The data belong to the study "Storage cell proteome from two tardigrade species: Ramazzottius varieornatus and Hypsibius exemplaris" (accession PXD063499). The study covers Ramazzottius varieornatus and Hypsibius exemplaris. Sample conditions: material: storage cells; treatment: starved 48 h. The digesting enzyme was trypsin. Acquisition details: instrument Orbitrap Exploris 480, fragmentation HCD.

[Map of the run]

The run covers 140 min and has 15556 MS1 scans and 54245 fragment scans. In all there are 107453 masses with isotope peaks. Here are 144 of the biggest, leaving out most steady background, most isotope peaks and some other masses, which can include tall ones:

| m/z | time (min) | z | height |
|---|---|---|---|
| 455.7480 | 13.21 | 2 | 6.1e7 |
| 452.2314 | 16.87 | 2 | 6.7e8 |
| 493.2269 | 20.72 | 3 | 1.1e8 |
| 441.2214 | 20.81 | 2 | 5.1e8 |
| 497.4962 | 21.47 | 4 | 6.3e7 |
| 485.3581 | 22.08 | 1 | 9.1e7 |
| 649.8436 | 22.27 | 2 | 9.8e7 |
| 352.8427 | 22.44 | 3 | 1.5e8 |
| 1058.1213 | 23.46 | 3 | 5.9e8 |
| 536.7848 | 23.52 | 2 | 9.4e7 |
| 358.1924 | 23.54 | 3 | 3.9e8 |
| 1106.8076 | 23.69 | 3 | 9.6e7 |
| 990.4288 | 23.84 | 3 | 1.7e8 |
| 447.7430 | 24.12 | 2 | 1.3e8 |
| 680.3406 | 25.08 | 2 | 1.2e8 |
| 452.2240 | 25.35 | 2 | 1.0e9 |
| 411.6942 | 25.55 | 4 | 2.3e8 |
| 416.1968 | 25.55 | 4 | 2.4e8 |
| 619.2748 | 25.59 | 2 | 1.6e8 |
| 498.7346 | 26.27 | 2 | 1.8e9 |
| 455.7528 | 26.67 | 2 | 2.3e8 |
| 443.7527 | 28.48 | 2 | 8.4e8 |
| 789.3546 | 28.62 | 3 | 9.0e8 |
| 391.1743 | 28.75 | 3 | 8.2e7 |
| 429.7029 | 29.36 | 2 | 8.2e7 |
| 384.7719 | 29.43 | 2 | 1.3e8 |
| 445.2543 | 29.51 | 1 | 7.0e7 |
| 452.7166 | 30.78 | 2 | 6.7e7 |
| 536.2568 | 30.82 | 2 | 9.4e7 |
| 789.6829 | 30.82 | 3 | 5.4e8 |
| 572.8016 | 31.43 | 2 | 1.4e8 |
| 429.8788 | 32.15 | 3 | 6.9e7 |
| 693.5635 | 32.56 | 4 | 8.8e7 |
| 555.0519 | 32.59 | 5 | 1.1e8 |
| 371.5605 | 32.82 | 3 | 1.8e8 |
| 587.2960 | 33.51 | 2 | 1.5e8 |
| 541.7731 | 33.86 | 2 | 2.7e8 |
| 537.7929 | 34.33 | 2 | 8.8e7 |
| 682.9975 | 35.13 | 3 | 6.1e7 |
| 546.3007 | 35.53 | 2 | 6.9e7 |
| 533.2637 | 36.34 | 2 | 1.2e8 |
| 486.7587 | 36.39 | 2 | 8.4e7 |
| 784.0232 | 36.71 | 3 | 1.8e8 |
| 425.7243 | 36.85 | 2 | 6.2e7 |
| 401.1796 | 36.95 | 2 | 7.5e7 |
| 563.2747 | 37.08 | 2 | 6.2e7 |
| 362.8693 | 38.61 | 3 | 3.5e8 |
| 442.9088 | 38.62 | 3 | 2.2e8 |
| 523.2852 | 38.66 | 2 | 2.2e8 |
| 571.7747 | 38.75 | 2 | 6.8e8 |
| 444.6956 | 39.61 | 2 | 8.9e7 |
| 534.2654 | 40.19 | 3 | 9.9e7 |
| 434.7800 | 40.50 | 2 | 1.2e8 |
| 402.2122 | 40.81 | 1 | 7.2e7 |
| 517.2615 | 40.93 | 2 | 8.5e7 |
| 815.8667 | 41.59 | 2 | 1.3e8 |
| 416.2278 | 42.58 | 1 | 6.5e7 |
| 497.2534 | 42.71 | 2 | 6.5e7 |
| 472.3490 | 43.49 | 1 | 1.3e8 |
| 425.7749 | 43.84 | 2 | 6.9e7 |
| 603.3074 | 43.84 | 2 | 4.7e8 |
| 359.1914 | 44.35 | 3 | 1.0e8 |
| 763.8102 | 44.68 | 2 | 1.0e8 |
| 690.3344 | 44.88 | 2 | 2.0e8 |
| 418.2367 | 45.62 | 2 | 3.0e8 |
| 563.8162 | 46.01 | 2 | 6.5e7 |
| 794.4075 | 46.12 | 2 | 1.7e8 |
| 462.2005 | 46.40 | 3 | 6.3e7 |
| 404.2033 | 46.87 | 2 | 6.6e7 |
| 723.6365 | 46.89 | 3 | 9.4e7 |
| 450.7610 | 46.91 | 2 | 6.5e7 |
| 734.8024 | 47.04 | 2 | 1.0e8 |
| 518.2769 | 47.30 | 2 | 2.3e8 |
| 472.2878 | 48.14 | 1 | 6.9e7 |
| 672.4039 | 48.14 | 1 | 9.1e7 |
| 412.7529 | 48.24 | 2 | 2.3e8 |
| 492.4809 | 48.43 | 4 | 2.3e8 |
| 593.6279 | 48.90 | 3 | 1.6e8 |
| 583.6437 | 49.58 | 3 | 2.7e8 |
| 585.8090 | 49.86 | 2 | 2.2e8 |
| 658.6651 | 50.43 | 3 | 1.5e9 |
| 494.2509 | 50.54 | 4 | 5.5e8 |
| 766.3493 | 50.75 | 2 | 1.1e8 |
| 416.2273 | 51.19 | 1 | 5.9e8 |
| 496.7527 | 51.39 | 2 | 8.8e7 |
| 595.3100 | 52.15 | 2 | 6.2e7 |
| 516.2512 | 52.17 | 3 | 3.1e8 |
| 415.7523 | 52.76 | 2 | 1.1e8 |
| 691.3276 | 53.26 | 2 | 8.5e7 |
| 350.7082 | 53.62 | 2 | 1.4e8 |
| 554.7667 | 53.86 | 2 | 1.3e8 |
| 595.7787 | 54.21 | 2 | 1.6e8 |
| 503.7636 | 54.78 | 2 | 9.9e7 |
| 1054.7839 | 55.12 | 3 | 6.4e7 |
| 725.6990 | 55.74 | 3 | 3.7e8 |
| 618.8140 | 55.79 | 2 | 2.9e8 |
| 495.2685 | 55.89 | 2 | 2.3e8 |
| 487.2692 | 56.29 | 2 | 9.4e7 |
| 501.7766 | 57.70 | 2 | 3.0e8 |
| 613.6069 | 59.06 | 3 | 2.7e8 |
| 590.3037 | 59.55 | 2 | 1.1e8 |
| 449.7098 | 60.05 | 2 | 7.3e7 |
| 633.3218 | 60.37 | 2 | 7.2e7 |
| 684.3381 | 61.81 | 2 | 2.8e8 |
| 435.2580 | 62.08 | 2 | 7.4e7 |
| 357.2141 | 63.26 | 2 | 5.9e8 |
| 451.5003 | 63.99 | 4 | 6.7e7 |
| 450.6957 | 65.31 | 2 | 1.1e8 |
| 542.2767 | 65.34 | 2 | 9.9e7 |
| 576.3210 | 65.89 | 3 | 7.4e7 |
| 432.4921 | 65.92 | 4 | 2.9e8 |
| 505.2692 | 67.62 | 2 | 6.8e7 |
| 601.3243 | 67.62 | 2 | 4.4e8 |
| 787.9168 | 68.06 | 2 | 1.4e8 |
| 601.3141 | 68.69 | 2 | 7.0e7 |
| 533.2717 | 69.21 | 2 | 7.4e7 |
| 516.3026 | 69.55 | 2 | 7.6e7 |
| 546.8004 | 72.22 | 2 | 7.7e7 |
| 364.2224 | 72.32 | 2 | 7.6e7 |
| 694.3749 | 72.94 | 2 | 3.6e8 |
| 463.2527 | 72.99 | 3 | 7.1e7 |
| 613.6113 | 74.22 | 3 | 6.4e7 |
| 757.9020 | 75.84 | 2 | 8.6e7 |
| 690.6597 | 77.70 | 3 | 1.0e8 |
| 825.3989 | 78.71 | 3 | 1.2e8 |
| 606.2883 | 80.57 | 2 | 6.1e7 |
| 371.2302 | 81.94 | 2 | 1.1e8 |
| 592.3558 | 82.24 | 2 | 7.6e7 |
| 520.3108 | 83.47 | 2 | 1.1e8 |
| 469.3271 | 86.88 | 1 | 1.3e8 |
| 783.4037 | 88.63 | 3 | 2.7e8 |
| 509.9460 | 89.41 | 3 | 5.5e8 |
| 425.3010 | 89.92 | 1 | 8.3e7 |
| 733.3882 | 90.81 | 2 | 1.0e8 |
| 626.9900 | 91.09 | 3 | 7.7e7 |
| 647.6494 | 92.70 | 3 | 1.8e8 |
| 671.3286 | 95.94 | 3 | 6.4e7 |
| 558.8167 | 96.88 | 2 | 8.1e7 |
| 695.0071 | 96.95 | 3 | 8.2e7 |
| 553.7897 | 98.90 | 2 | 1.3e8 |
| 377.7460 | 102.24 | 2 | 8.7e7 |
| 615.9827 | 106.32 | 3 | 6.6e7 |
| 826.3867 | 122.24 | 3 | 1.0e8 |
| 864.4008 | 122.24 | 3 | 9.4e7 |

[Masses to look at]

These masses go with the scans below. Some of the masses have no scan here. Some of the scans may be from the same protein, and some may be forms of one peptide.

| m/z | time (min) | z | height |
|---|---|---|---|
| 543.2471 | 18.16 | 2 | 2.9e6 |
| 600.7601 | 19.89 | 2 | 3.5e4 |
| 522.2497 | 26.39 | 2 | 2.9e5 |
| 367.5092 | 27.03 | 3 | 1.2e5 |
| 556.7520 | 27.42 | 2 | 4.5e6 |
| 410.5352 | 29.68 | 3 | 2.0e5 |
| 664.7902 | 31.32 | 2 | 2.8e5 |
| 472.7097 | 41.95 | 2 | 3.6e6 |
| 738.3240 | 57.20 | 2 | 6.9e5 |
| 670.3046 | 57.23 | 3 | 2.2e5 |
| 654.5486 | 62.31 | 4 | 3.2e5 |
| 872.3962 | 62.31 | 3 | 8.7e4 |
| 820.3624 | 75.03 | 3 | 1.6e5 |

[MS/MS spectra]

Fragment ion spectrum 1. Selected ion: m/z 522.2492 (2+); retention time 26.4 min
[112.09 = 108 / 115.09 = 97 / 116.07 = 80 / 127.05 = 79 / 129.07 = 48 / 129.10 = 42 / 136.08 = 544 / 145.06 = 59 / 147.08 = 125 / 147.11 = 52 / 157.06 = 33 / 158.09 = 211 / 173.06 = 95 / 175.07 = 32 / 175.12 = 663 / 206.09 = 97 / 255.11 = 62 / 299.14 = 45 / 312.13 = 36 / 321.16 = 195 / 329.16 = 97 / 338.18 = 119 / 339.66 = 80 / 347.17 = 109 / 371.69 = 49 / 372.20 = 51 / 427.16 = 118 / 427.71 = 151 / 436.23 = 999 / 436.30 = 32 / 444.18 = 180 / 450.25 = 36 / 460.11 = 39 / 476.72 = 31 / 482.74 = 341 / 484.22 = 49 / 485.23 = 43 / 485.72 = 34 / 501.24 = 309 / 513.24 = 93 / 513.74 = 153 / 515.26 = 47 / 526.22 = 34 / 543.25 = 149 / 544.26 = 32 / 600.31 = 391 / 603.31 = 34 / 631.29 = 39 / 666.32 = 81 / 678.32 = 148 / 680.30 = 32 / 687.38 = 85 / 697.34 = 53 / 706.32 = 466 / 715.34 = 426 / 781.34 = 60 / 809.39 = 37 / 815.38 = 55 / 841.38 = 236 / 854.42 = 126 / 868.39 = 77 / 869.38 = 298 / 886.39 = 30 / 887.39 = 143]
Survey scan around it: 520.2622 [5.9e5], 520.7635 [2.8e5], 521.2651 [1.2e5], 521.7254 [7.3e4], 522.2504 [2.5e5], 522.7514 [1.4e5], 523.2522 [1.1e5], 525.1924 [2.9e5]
Rank 1: GDRDVYYR
Confidence: 0.99
From: Uncharacterized protein (RvY_12594-1, A0A1D1VK14)
Fragment assignments:
ion	m/z
y6^2	436.23
y1	175.12
Imm-Y	136.08
b6	706.32
y5	715.34
y4	600.31
y3	501.24
b7	869.38
a7	841.38
y1-NH3	158.09
y2-NH3	321.16
b4	444.18
precursor-NH3^2	513.74
y6-NH3^2	427.71
b5	543.25
a6	678.32
y6-NH3	854.42
y2	338.18
b4-NH3	427.16
Imm-R-NH3	112.09
b3	329.16
b2	173.06
precursor-H2O^2	513.24
a2	145.06
y5-H2O	697.34
y3-NH3	484.22
a5	515.26
y7-NH3^2	485.23
b3-NH3	312.13
b5-NH3	526.22

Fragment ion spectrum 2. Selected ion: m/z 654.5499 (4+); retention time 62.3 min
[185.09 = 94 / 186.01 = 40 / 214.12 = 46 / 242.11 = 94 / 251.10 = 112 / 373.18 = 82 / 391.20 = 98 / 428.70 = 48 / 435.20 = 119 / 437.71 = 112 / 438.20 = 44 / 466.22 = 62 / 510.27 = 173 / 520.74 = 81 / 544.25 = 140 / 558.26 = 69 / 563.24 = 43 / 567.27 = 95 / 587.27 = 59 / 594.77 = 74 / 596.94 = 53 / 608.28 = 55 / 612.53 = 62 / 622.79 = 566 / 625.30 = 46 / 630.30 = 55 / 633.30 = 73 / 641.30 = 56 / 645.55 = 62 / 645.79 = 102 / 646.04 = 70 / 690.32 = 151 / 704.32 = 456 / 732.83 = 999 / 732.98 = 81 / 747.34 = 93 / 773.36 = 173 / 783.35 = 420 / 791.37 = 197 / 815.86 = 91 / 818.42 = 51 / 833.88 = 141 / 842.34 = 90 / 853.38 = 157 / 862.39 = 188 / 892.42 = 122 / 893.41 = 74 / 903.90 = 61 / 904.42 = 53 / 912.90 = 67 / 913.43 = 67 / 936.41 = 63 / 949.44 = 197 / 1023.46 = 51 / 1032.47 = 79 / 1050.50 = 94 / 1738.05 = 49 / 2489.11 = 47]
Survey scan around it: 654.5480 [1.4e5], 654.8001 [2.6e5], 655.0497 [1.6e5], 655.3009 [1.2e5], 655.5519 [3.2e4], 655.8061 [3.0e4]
Rank 1: DYRPTGTTGTTGYGFSGDRDTSFR
Confidence: 0.99
From: Uncharacterized protein (RvY_12594-1, A0A1D1VK14)
Fragment assignments:
ion	m/z
y13^2	732.83
y11^2	622.79
y12^2	704.32
y14^2	783.35
b7	791.37
b9	949.44
y16^2	862.39
b7-H2O	773.36
y4	510.27
y16-H2O^2	853.38
b6	690.32
y15^2	833.88
b8	892.42
b3	435.20
a2	251.10
b8-H2O^2	437.71
y6^2	391.20
b11-H2O^2	567.27
b10	1050.50
int(RDT)	373.18
y9^2	520.74
b10-H2O	1032.47
b5	633.30
y8-NH3	936.41
b9-H2O^2	466.22
y17-H2O^2	903.90
y9-NH3	1023.46
y5	625.30
b8-NH3^2	438.20

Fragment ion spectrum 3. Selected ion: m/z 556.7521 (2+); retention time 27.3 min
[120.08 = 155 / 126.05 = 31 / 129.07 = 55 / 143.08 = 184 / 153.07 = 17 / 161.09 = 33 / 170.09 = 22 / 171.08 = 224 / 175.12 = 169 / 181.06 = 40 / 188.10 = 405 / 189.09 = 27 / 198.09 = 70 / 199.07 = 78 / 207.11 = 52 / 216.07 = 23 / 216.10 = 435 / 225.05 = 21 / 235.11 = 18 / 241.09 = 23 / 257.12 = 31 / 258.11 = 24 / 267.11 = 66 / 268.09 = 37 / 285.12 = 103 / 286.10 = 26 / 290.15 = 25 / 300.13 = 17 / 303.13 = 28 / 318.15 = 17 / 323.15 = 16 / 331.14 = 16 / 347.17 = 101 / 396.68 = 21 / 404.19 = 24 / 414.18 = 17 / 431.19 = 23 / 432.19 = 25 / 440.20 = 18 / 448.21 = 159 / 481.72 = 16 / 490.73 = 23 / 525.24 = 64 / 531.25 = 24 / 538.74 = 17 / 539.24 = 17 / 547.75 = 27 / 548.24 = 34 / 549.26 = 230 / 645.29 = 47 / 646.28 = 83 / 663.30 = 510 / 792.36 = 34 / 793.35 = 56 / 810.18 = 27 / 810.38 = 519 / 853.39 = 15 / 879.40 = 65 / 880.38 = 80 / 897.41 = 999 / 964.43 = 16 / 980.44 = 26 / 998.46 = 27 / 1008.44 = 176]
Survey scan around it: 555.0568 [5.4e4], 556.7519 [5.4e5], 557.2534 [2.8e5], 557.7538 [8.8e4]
Rank 1: NTSFNTTGDR
Confidence: 0.99
From: Uncharacterized protein (RvY_12594-1, A0A1D1VK14)
Fragment assignments:
ion	m/z
y8	897.41
y7	810.38
y6	663.30
b2	216.10
a2	188.10
y5	549.26
int(TS-H2O)	171.08
y1	175.12
y4	448.21
Imm-F	120.08
b3-H2O	285.12
y3	347.17
y6-NH3	646.28
y8-NH3	880.38
b2-NH3	199.07
b2-H2O	198.09
y8-H2O	879.40
y7-NH3	793.35
int(SF-CO)	207.11
y6-H2O	645.29
precursor-NH3^2	548.24
y7-H2O	792.36
int(TS-CO)	161.09
b3	303.13
int(TS)	189.09
precursor-H2O^2	547.75
y9	998.46
y9-H2O	980.44
b3-NH3	286.10
y2	290.15
b4-H2O	432.19
y5-H2O	531.25
y9-H2O^2	490.73
y4-NH3	431.19
y7-H2O^2	396.68
int(SF)	235.11
y8-H2O^2	440.20
y6-H2O^2	323.15

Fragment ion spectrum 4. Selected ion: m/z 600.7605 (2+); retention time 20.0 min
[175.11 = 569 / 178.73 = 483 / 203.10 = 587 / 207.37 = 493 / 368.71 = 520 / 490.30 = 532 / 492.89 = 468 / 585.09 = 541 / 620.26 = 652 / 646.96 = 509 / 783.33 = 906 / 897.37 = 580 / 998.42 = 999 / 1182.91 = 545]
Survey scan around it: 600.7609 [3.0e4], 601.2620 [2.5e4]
Rank 1: TTTNYNTDRD
Confidence: 0.90
From: Uncharacterized protein (RvY_12594-1, A0A1D1VK14)
Fragment assignments:
ion	m/z
y8	998.42
y6	783.33
y5	620.26
b2	203.10
y7	897.37
a2	175.11

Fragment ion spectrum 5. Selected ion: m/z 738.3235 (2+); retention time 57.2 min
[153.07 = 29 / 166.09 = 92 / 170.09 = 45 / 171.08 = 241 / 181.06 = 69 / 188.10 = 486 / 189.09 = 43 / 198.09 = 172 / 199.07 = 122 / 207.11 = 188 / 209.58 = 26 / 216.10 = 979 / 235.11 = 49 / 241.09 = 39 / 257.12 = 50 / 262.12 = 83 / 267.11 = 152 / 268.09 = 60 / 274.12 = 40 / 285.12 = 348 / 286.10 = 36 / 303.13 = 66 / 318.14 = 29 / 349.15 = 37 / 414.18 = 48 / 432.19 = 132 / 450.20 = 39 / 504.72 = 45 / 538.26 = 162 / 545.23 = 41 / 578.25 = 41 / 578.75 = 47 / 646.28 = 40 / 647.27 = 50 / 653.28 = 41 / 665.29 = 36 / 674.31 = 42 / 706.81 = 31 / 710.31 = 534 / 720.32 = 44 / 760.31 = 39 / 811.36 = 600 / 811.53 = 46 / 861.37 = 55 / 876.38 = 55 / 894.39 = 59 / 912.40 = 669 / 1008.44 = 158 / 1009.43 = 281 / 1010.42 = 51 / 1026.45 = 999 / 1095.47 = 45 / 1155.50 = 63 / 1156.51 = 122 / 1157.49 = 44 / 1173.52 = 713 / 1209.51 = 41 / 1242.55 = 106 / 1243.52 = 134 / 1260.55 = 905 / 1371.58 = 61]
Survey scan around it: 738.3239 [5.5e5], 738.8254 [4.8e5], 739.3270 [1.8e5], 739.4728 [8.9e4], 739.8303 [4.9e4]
Compared with scan 3, the neutral mass is about 363.14 Da heavier. Shared peaks include scan 3's b2 and b3. Moved by the same mass: that scan's y1 to 538.26 (y4 here), y2 to 653.28 (y5 here), y3 to 710.31 (y6 here), y4 to 811.36 (y7 here), y5 to 912.40 (y8 here).
Rank 1: NTSFNTTGDRDTF
Confidence: 0.99
From: Uncharacterized protein (RvY_12594-1, A0A1D1VK14)
Fragment assignments:
ion	m/z
y9	1026.45
b2	216.10
y11	1260.55
y10	1173.52
y8	912.40
y7	811.36
y6	710.31
a2	188.10
b3-H2O	285.12
y9-NH3	1009.43
int(TS-H2O)	171.08
int(SF-CO)	207.11
b2-H2O	198.09
y4	538.26
y9-H2O	1008.44
y11-NH3	1243.52
b4-H2O	432.19
b2-NH3	199.07
y11-H2O	1242.55
y1	166.09
int(FN)	262.12
b3	303.13
y10-H2O	1155.50
y8-H2O	894.39
b6-H2O	647.27
int(SF)	235.11
y10-NH3^2	578.75
y9-H2O^2	504.72
int(TS)	189.09
b11	1209.51
y5	653.28
b4	450.20
int(SFN)	349.15
b6	665.29
b3-NH3	286.10

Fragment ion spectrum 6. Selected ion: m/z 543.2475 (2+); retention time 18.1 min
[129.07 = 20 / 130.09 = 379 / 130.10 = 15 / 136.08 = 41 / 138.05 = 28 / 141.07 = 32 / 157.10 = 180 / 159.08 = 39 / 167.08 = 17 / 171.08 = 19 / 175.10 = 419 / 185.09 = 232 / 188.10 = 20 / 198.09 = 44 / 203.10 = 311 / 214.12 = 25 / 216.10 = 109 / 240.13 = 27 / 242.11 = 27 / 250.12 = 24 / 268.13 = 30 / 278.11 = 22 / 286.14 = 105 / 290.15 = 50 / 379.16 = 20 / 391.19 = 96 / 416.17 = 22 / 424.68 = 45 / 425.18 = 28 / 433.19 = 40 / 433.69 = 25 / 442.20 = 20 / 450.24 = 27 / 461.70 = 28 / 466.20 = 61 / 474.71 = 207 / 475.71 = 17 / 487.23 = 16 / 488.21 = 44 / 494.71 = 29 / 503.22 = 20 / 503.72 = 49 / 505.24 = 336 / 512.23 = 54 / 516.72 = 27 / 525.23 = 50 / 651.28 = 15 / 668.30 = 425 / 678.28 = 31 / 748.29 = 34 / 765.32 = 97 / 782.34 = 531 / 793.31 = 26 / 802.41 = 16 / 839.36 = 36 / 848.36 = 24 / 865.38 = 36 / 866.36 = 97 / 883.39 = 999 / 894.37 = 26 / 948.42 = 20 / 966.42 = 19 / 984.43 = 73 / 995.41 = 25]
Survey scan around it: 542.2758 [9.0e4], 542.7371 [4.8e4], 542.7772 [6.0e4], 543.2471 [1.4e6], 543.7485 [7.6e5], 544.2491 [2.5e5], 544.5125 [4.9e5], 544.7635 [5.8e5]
Against scan 4, this peptide measures about 115.03 Da lighter. Shared peaks include that scan's b2. Shifted by that mass: scan 4's y5 to 505.24 (y4 here), y6 to 668.30 (y5 here), y7 to 782.34 (y6 here), y8 to 883.39 (y7 here).
Rank 1: TTTNYNTDR
Confidence: 0.99
From: Uncharacterized protein (RvY_12594-1, A0A1D1VK14)
Fragment assignments:
ion	m/z
y7	883.39
y6	782.34
y5	668.30
a2	175.10
y4	505.24
b2	203.10
b2-H2O	185.09
int(TN)	216.10
b3-H2O	286.14
y7-NH3	866.36
y6-NH3	765.32
y3	391.19
y8	984.43
y2	290.15
int(TN-H2O)	198.09
y4-NH3	488.21
Imm-Y	136.08
y7-H2O^2	433.19
y7-H2O	865.38
y7-NH3^2	433.69
int(NY-CO)	250.12
int(NY)	278.11
y7^2	442.20
int(TN-CO)	188.10
int(TNY)	379.16
y8-H2O	966.42
y4-H2O	487.23
y5-NH3	651.28

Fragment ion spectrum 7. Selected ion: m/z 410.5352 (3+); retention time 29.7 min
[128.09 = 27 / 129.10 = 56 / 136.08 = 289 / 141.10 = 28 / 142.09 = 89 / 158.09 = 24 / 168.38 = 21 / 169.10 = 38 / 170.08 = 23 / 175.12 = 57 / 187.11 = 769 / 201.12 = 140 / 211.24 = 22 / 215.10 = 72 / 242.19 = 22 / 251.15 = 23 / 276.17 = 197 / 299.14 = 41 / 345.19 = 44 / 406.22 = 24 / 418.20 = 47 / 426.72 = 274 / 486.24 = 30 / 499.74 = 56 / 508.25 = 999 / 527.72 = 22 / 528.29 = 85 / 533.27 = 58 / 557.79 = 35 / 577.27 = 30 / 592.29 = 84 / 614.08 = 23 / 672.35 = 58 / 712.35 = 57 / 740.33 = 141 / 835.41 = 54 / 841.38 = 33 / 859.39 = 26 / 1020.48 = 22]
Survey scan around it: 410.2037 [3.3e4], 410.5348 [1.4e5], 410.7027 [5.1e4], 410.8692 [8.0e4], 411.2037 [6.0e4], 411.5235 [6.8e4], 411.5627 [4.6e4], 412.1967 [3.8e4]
Rank 1: DVYYRQETR
Confidence: 0.99
From: Uncharacterized protein (RvY_12594-1, A0A1D1VK14)
Fragment assignments:
ion	m/z
y7^2	508.25
a2	187.11
Imm-Y	136.08
y6^2	426.72
y2	276.17
b2	215.10
y5-NH3	672.35
y4	533.27
y1	175.12
y7-NH3^2	499.74
y6-NH3	835.41
y6-NH3^2	418.20
y5^2	345.19
y8^2	557.79
int(YRQE)	577.27
y1-NH3	158.09

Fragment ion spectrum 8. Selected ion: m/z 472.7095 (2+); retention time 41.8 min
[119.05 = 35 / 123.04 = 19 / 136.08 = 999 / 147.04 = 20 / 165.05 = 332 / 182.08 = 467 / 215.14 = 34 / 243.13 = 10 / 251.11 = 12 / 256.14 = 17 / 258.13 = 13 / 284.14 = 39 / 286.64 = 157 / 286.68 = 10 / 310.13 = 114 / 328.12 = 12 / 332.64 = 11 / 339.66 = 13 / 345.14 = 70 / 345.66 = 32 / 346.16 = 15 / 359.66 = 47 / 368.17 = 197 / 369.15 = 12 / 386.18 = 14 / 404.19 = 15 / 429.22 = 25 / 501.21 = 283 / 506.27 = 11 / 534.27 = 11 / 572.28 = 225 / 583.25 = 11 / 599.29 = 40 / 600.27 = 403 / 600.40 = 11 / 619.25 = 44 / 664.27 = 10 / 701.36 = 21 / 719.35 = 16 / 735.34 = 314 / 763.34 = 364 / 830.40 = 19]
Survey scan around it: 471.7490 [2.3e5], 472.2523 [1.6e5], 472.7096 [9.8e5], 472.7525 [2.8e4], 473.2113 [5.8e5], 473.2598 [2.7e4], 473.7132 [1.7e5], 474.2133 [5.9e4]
Rank 1: GGDRDVYY
Confidence: 0.95
From: Uncharacterized protein (RvY_12594-1, A0A1D1VK14)
Fragment assignments:
ion	m/z
Imm-Y	136.08
y1	182.08
b6	600.27
b7	763.34
a7	735.34
b5	501.21
a6	572.28
y2	345.14
b4	386.18
b5^2	251.11
b4-NH3	369.15
int(RDVY)	534.27
b6-NH3	583.25

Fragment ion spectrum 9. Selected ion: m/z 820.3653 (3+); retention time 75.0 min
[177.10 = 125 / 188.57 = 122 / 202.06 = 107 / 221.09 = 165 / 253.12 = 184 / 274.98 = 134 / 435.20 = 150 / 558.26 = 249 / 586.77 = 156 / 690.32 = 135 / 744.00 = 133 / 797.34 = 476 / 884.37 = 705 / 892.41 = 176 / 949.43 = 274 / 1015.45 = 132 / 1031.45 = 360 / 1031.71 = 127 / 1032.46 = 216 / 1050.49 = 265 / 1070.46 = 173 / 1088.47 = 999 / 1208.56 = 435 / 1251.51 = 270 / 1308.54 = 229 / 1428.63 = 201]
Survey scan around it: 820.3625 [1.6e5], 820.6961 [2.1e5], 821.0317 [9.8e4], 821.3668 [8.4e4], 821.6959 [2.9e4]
Against scan 2, the neutral mass is about 156.10 Da lighter. The peaks in common include that scan's b3, b6, b8, b9 and b10.
Rank 1: DYRPTGTTGTTGYGFSGDRDTSF
Confidence: 0.99
From: Uncharacterized protein (RvY_12594-1, A0A1D1VK14)
Fragment assignments:
ion	m/z
y10	1088.47
y8	884.37
y7	797.34
b12	1208.56
y9	1031.45
b9	949.43
y11	1251.51
b10	1050.49
y12	1308.54
b10-H2O	1032.46
b14	1428.63
y2	253.12
b8	892.41
y10-H2O	1070.46
int(GY)	221.09
b3	435.20
b6	690.32

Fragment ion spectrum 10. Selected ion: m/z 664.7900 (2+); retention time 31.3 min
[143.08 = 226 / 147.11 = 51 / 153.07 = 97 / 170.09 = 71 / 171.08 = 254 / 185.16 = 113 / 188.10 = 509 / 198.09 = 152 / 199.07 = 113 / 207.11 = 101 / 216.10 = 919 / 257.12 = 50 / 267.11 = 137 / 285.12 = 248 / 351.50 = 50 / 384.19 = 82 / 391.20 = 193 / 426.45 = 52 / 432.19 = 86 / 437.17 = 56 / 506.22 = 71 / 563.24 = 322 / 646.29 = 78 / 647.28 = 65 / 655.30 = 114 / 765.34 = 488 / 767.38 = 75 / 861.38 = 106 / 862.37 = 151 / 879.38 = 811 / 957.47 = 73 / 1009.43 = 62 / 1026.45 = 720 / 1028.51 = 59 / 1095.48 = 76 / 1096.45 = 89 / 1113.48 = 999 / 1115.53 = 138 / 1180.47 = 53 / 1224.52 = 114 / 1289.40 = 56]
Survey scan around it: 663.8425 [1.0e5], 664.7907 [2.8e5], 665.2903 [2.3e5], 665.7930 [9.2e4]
Relative to scan 5, this peptide measures about 147.07 Da lighter. The peaks in common include scan 5's b2. Shifted by that mass: scan 5's y4 to 391.20 (y3 here), y5 to 506.22 (y4 here), y6 to 563.24 (y5 here), y8 to 765.34 (y7 here), y9 to 879.38 (y8 here).
Rank 1: NTSFNTTGDRDT
Confidence: 0.99
From: Uncharacterized protein (RvY_12594-1, A0A1D1VK14)
Fragment assignments:
ion	m/z
y10	1113.48
b2	216.10
y8	879.38
y9	1026.45
a2	188.10
y7	765.34
y5	563.24
b3-H2O	285.12
y3	391.20
b2-H2O	198.09
y8-NH3	862.37
b2-NH3	199.07
y8-H2O	861.38
y10-NH3	1096.45
b4-H2O	432.19
y10-H2O	1095.48
y4	506.22
b6-H2O	647.28
y9-NH3	1009.43

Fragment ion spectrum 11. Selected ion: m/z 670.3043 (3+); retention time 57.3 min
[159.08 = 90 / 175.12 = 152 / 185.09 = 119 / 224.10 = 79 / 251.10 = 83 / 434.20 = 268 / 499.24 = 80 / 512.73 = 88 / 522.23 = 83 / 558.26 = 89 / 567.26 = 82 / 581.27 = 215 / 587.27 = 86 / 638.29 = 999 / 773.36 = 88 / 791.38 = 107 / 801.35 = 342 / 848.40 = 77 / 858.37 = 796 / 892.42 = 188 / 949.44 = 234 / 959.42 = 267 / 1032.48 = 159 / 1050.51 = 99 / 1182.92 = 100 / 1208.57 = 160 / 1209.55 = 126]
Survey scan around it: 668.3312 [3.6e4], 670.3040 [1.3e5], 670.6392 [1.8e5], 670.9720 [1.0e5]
Compared with scan 9, the neutral mass is about 450.18 Da lighter. The peaks in common include that scan's b8, b9, b10 and b12. Moved by the same mass: scan 9's y8 to 434.20 (y4 here), y9 to 581.27 (y5 here), y10 to 638.29 (y6 here), y12 to 858.37 (y8 here).
Rank 1: DYRPTGTTGTTGYGFSGDR
Confidence: 0.99
From: Uncharacterized protein (RvY_12594-1, A0A1D1VK14)
Fragment assignments:
ion	m/z
y6	638.29
y8	858.37
y7	801.35
y4	434.20
y9	959.42
b9	949.44
y5	581.27
b8	892.42
b12	1208.57
b10-H2O	1032.48
y1	175.12
b7	791.38
b10	1050.51
int(TG)	159.08
b7-H2O	773.36
a2	251.10
y10-NH3^2	522.23
b11-H2O^2	567.26

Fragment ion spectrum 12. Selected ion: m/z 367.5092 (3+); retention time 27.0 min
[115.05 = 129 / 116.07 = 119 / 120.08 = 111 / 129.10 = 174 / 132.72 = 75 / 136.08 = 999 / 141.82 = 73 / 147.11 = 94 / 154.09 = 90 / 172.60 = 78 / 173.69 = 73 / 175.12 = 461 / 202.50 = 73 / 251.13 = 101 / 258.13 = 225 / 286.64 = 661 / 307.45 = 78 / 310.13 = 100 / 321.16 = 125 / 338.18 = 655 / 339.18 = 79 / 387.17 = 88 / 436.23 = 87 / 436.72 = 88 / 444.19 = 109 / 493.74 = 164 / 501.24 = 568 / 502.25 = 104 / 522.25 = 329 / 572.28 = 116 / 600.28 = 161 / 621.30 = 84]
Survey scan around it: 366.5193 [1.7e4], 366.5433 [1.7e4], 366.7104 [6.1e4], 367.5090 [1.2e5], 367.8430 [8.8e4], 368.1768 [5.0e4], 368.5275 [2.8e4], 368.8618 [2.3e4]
Relative to scan 1, the neutral mass is about 57.02 Da heavier. The peaks in common include scan 1's y1 and y2. Shifted by that mass: scan 1's b5 to 600.28 (b6 here).
Rank 1: GGDRDVYYR
Confidence: 0.99
From: Uncharacterized protein (RvY_12594-1, A0A1D1VK14)
Fragment assignments:
ion	m/z
Imm-Y	136.08
y2	338.18
y1	175.12
y8^2	522.25
y7^2	493.74
b6	600.28
b2	115.05
y2-NH3	321.16
a6	572.28
int(GDRD)	444.19
y3^2	251.13

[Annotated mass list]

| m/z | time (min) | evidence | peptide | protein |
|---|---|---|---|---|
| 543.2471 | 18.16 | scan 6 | TTTNYNTDR | Uncharacterized protein (A0A1D1VK14) |
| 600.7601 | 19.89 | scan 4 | TTTNYNTDRD | Uncharacterized protein (A0A1D1VK14) |
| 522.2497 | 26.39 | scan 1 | GDRDVYYR | Uncharacterized protein (A0A1D1VK14) |
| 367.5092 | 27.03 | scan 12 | GGDRDVYYR | Uncharacterized protein (A0A1D1VK14) |
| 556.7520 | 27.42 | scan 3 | NTSFNTTGDR | Uncharacterized protein (A0A1D1VK14) |
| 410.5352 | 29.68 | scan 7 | DVYYRQETR | Uncharacterized protein (A0A1D1VK14) |
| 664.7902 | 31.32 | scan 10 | NTSFNTTGDRDT | Uncharacterized protein (A0A1D1VK14) |
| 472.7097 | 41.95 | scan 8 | GGDRDVYY | Uncharacterized protein (A0A1D1VK14) |
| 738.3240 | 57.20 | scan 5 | NTSFNTTGDRDTF | Uncharacterized protein (A0A1D1VK14) |
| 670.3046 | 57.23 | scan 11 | DYRPTGTTGTTGYGFSGDR | Uncharacterized protein (A0A1D1VK14) |
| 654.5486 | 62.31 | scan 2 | DYRPTGTTGTTGYGFSGDRDTSFR | Uncharacterized protein (A0A1D1VK14) |
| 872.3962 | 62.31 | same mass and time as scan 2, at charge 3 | DYRPTGTTGTTGYGFSGDRDTSFR | Uncharacterized protein (A0A1D1VK14) |
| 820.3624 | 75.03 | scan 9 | DYRPTGTTGTTGYGFSGDRDTSF | Uncharacterized protein (A0A1D1VK14) |

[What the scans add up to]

- Scans 1, 2, 3, 4, 5, 6, 7, 8, 9, 10, 11 and 12: 12 peptides of Uncharacterized protein (RvY_12594-1, A0A1D1VK14). These scans cover residues 119-131 and 188-233 of its 286 residues.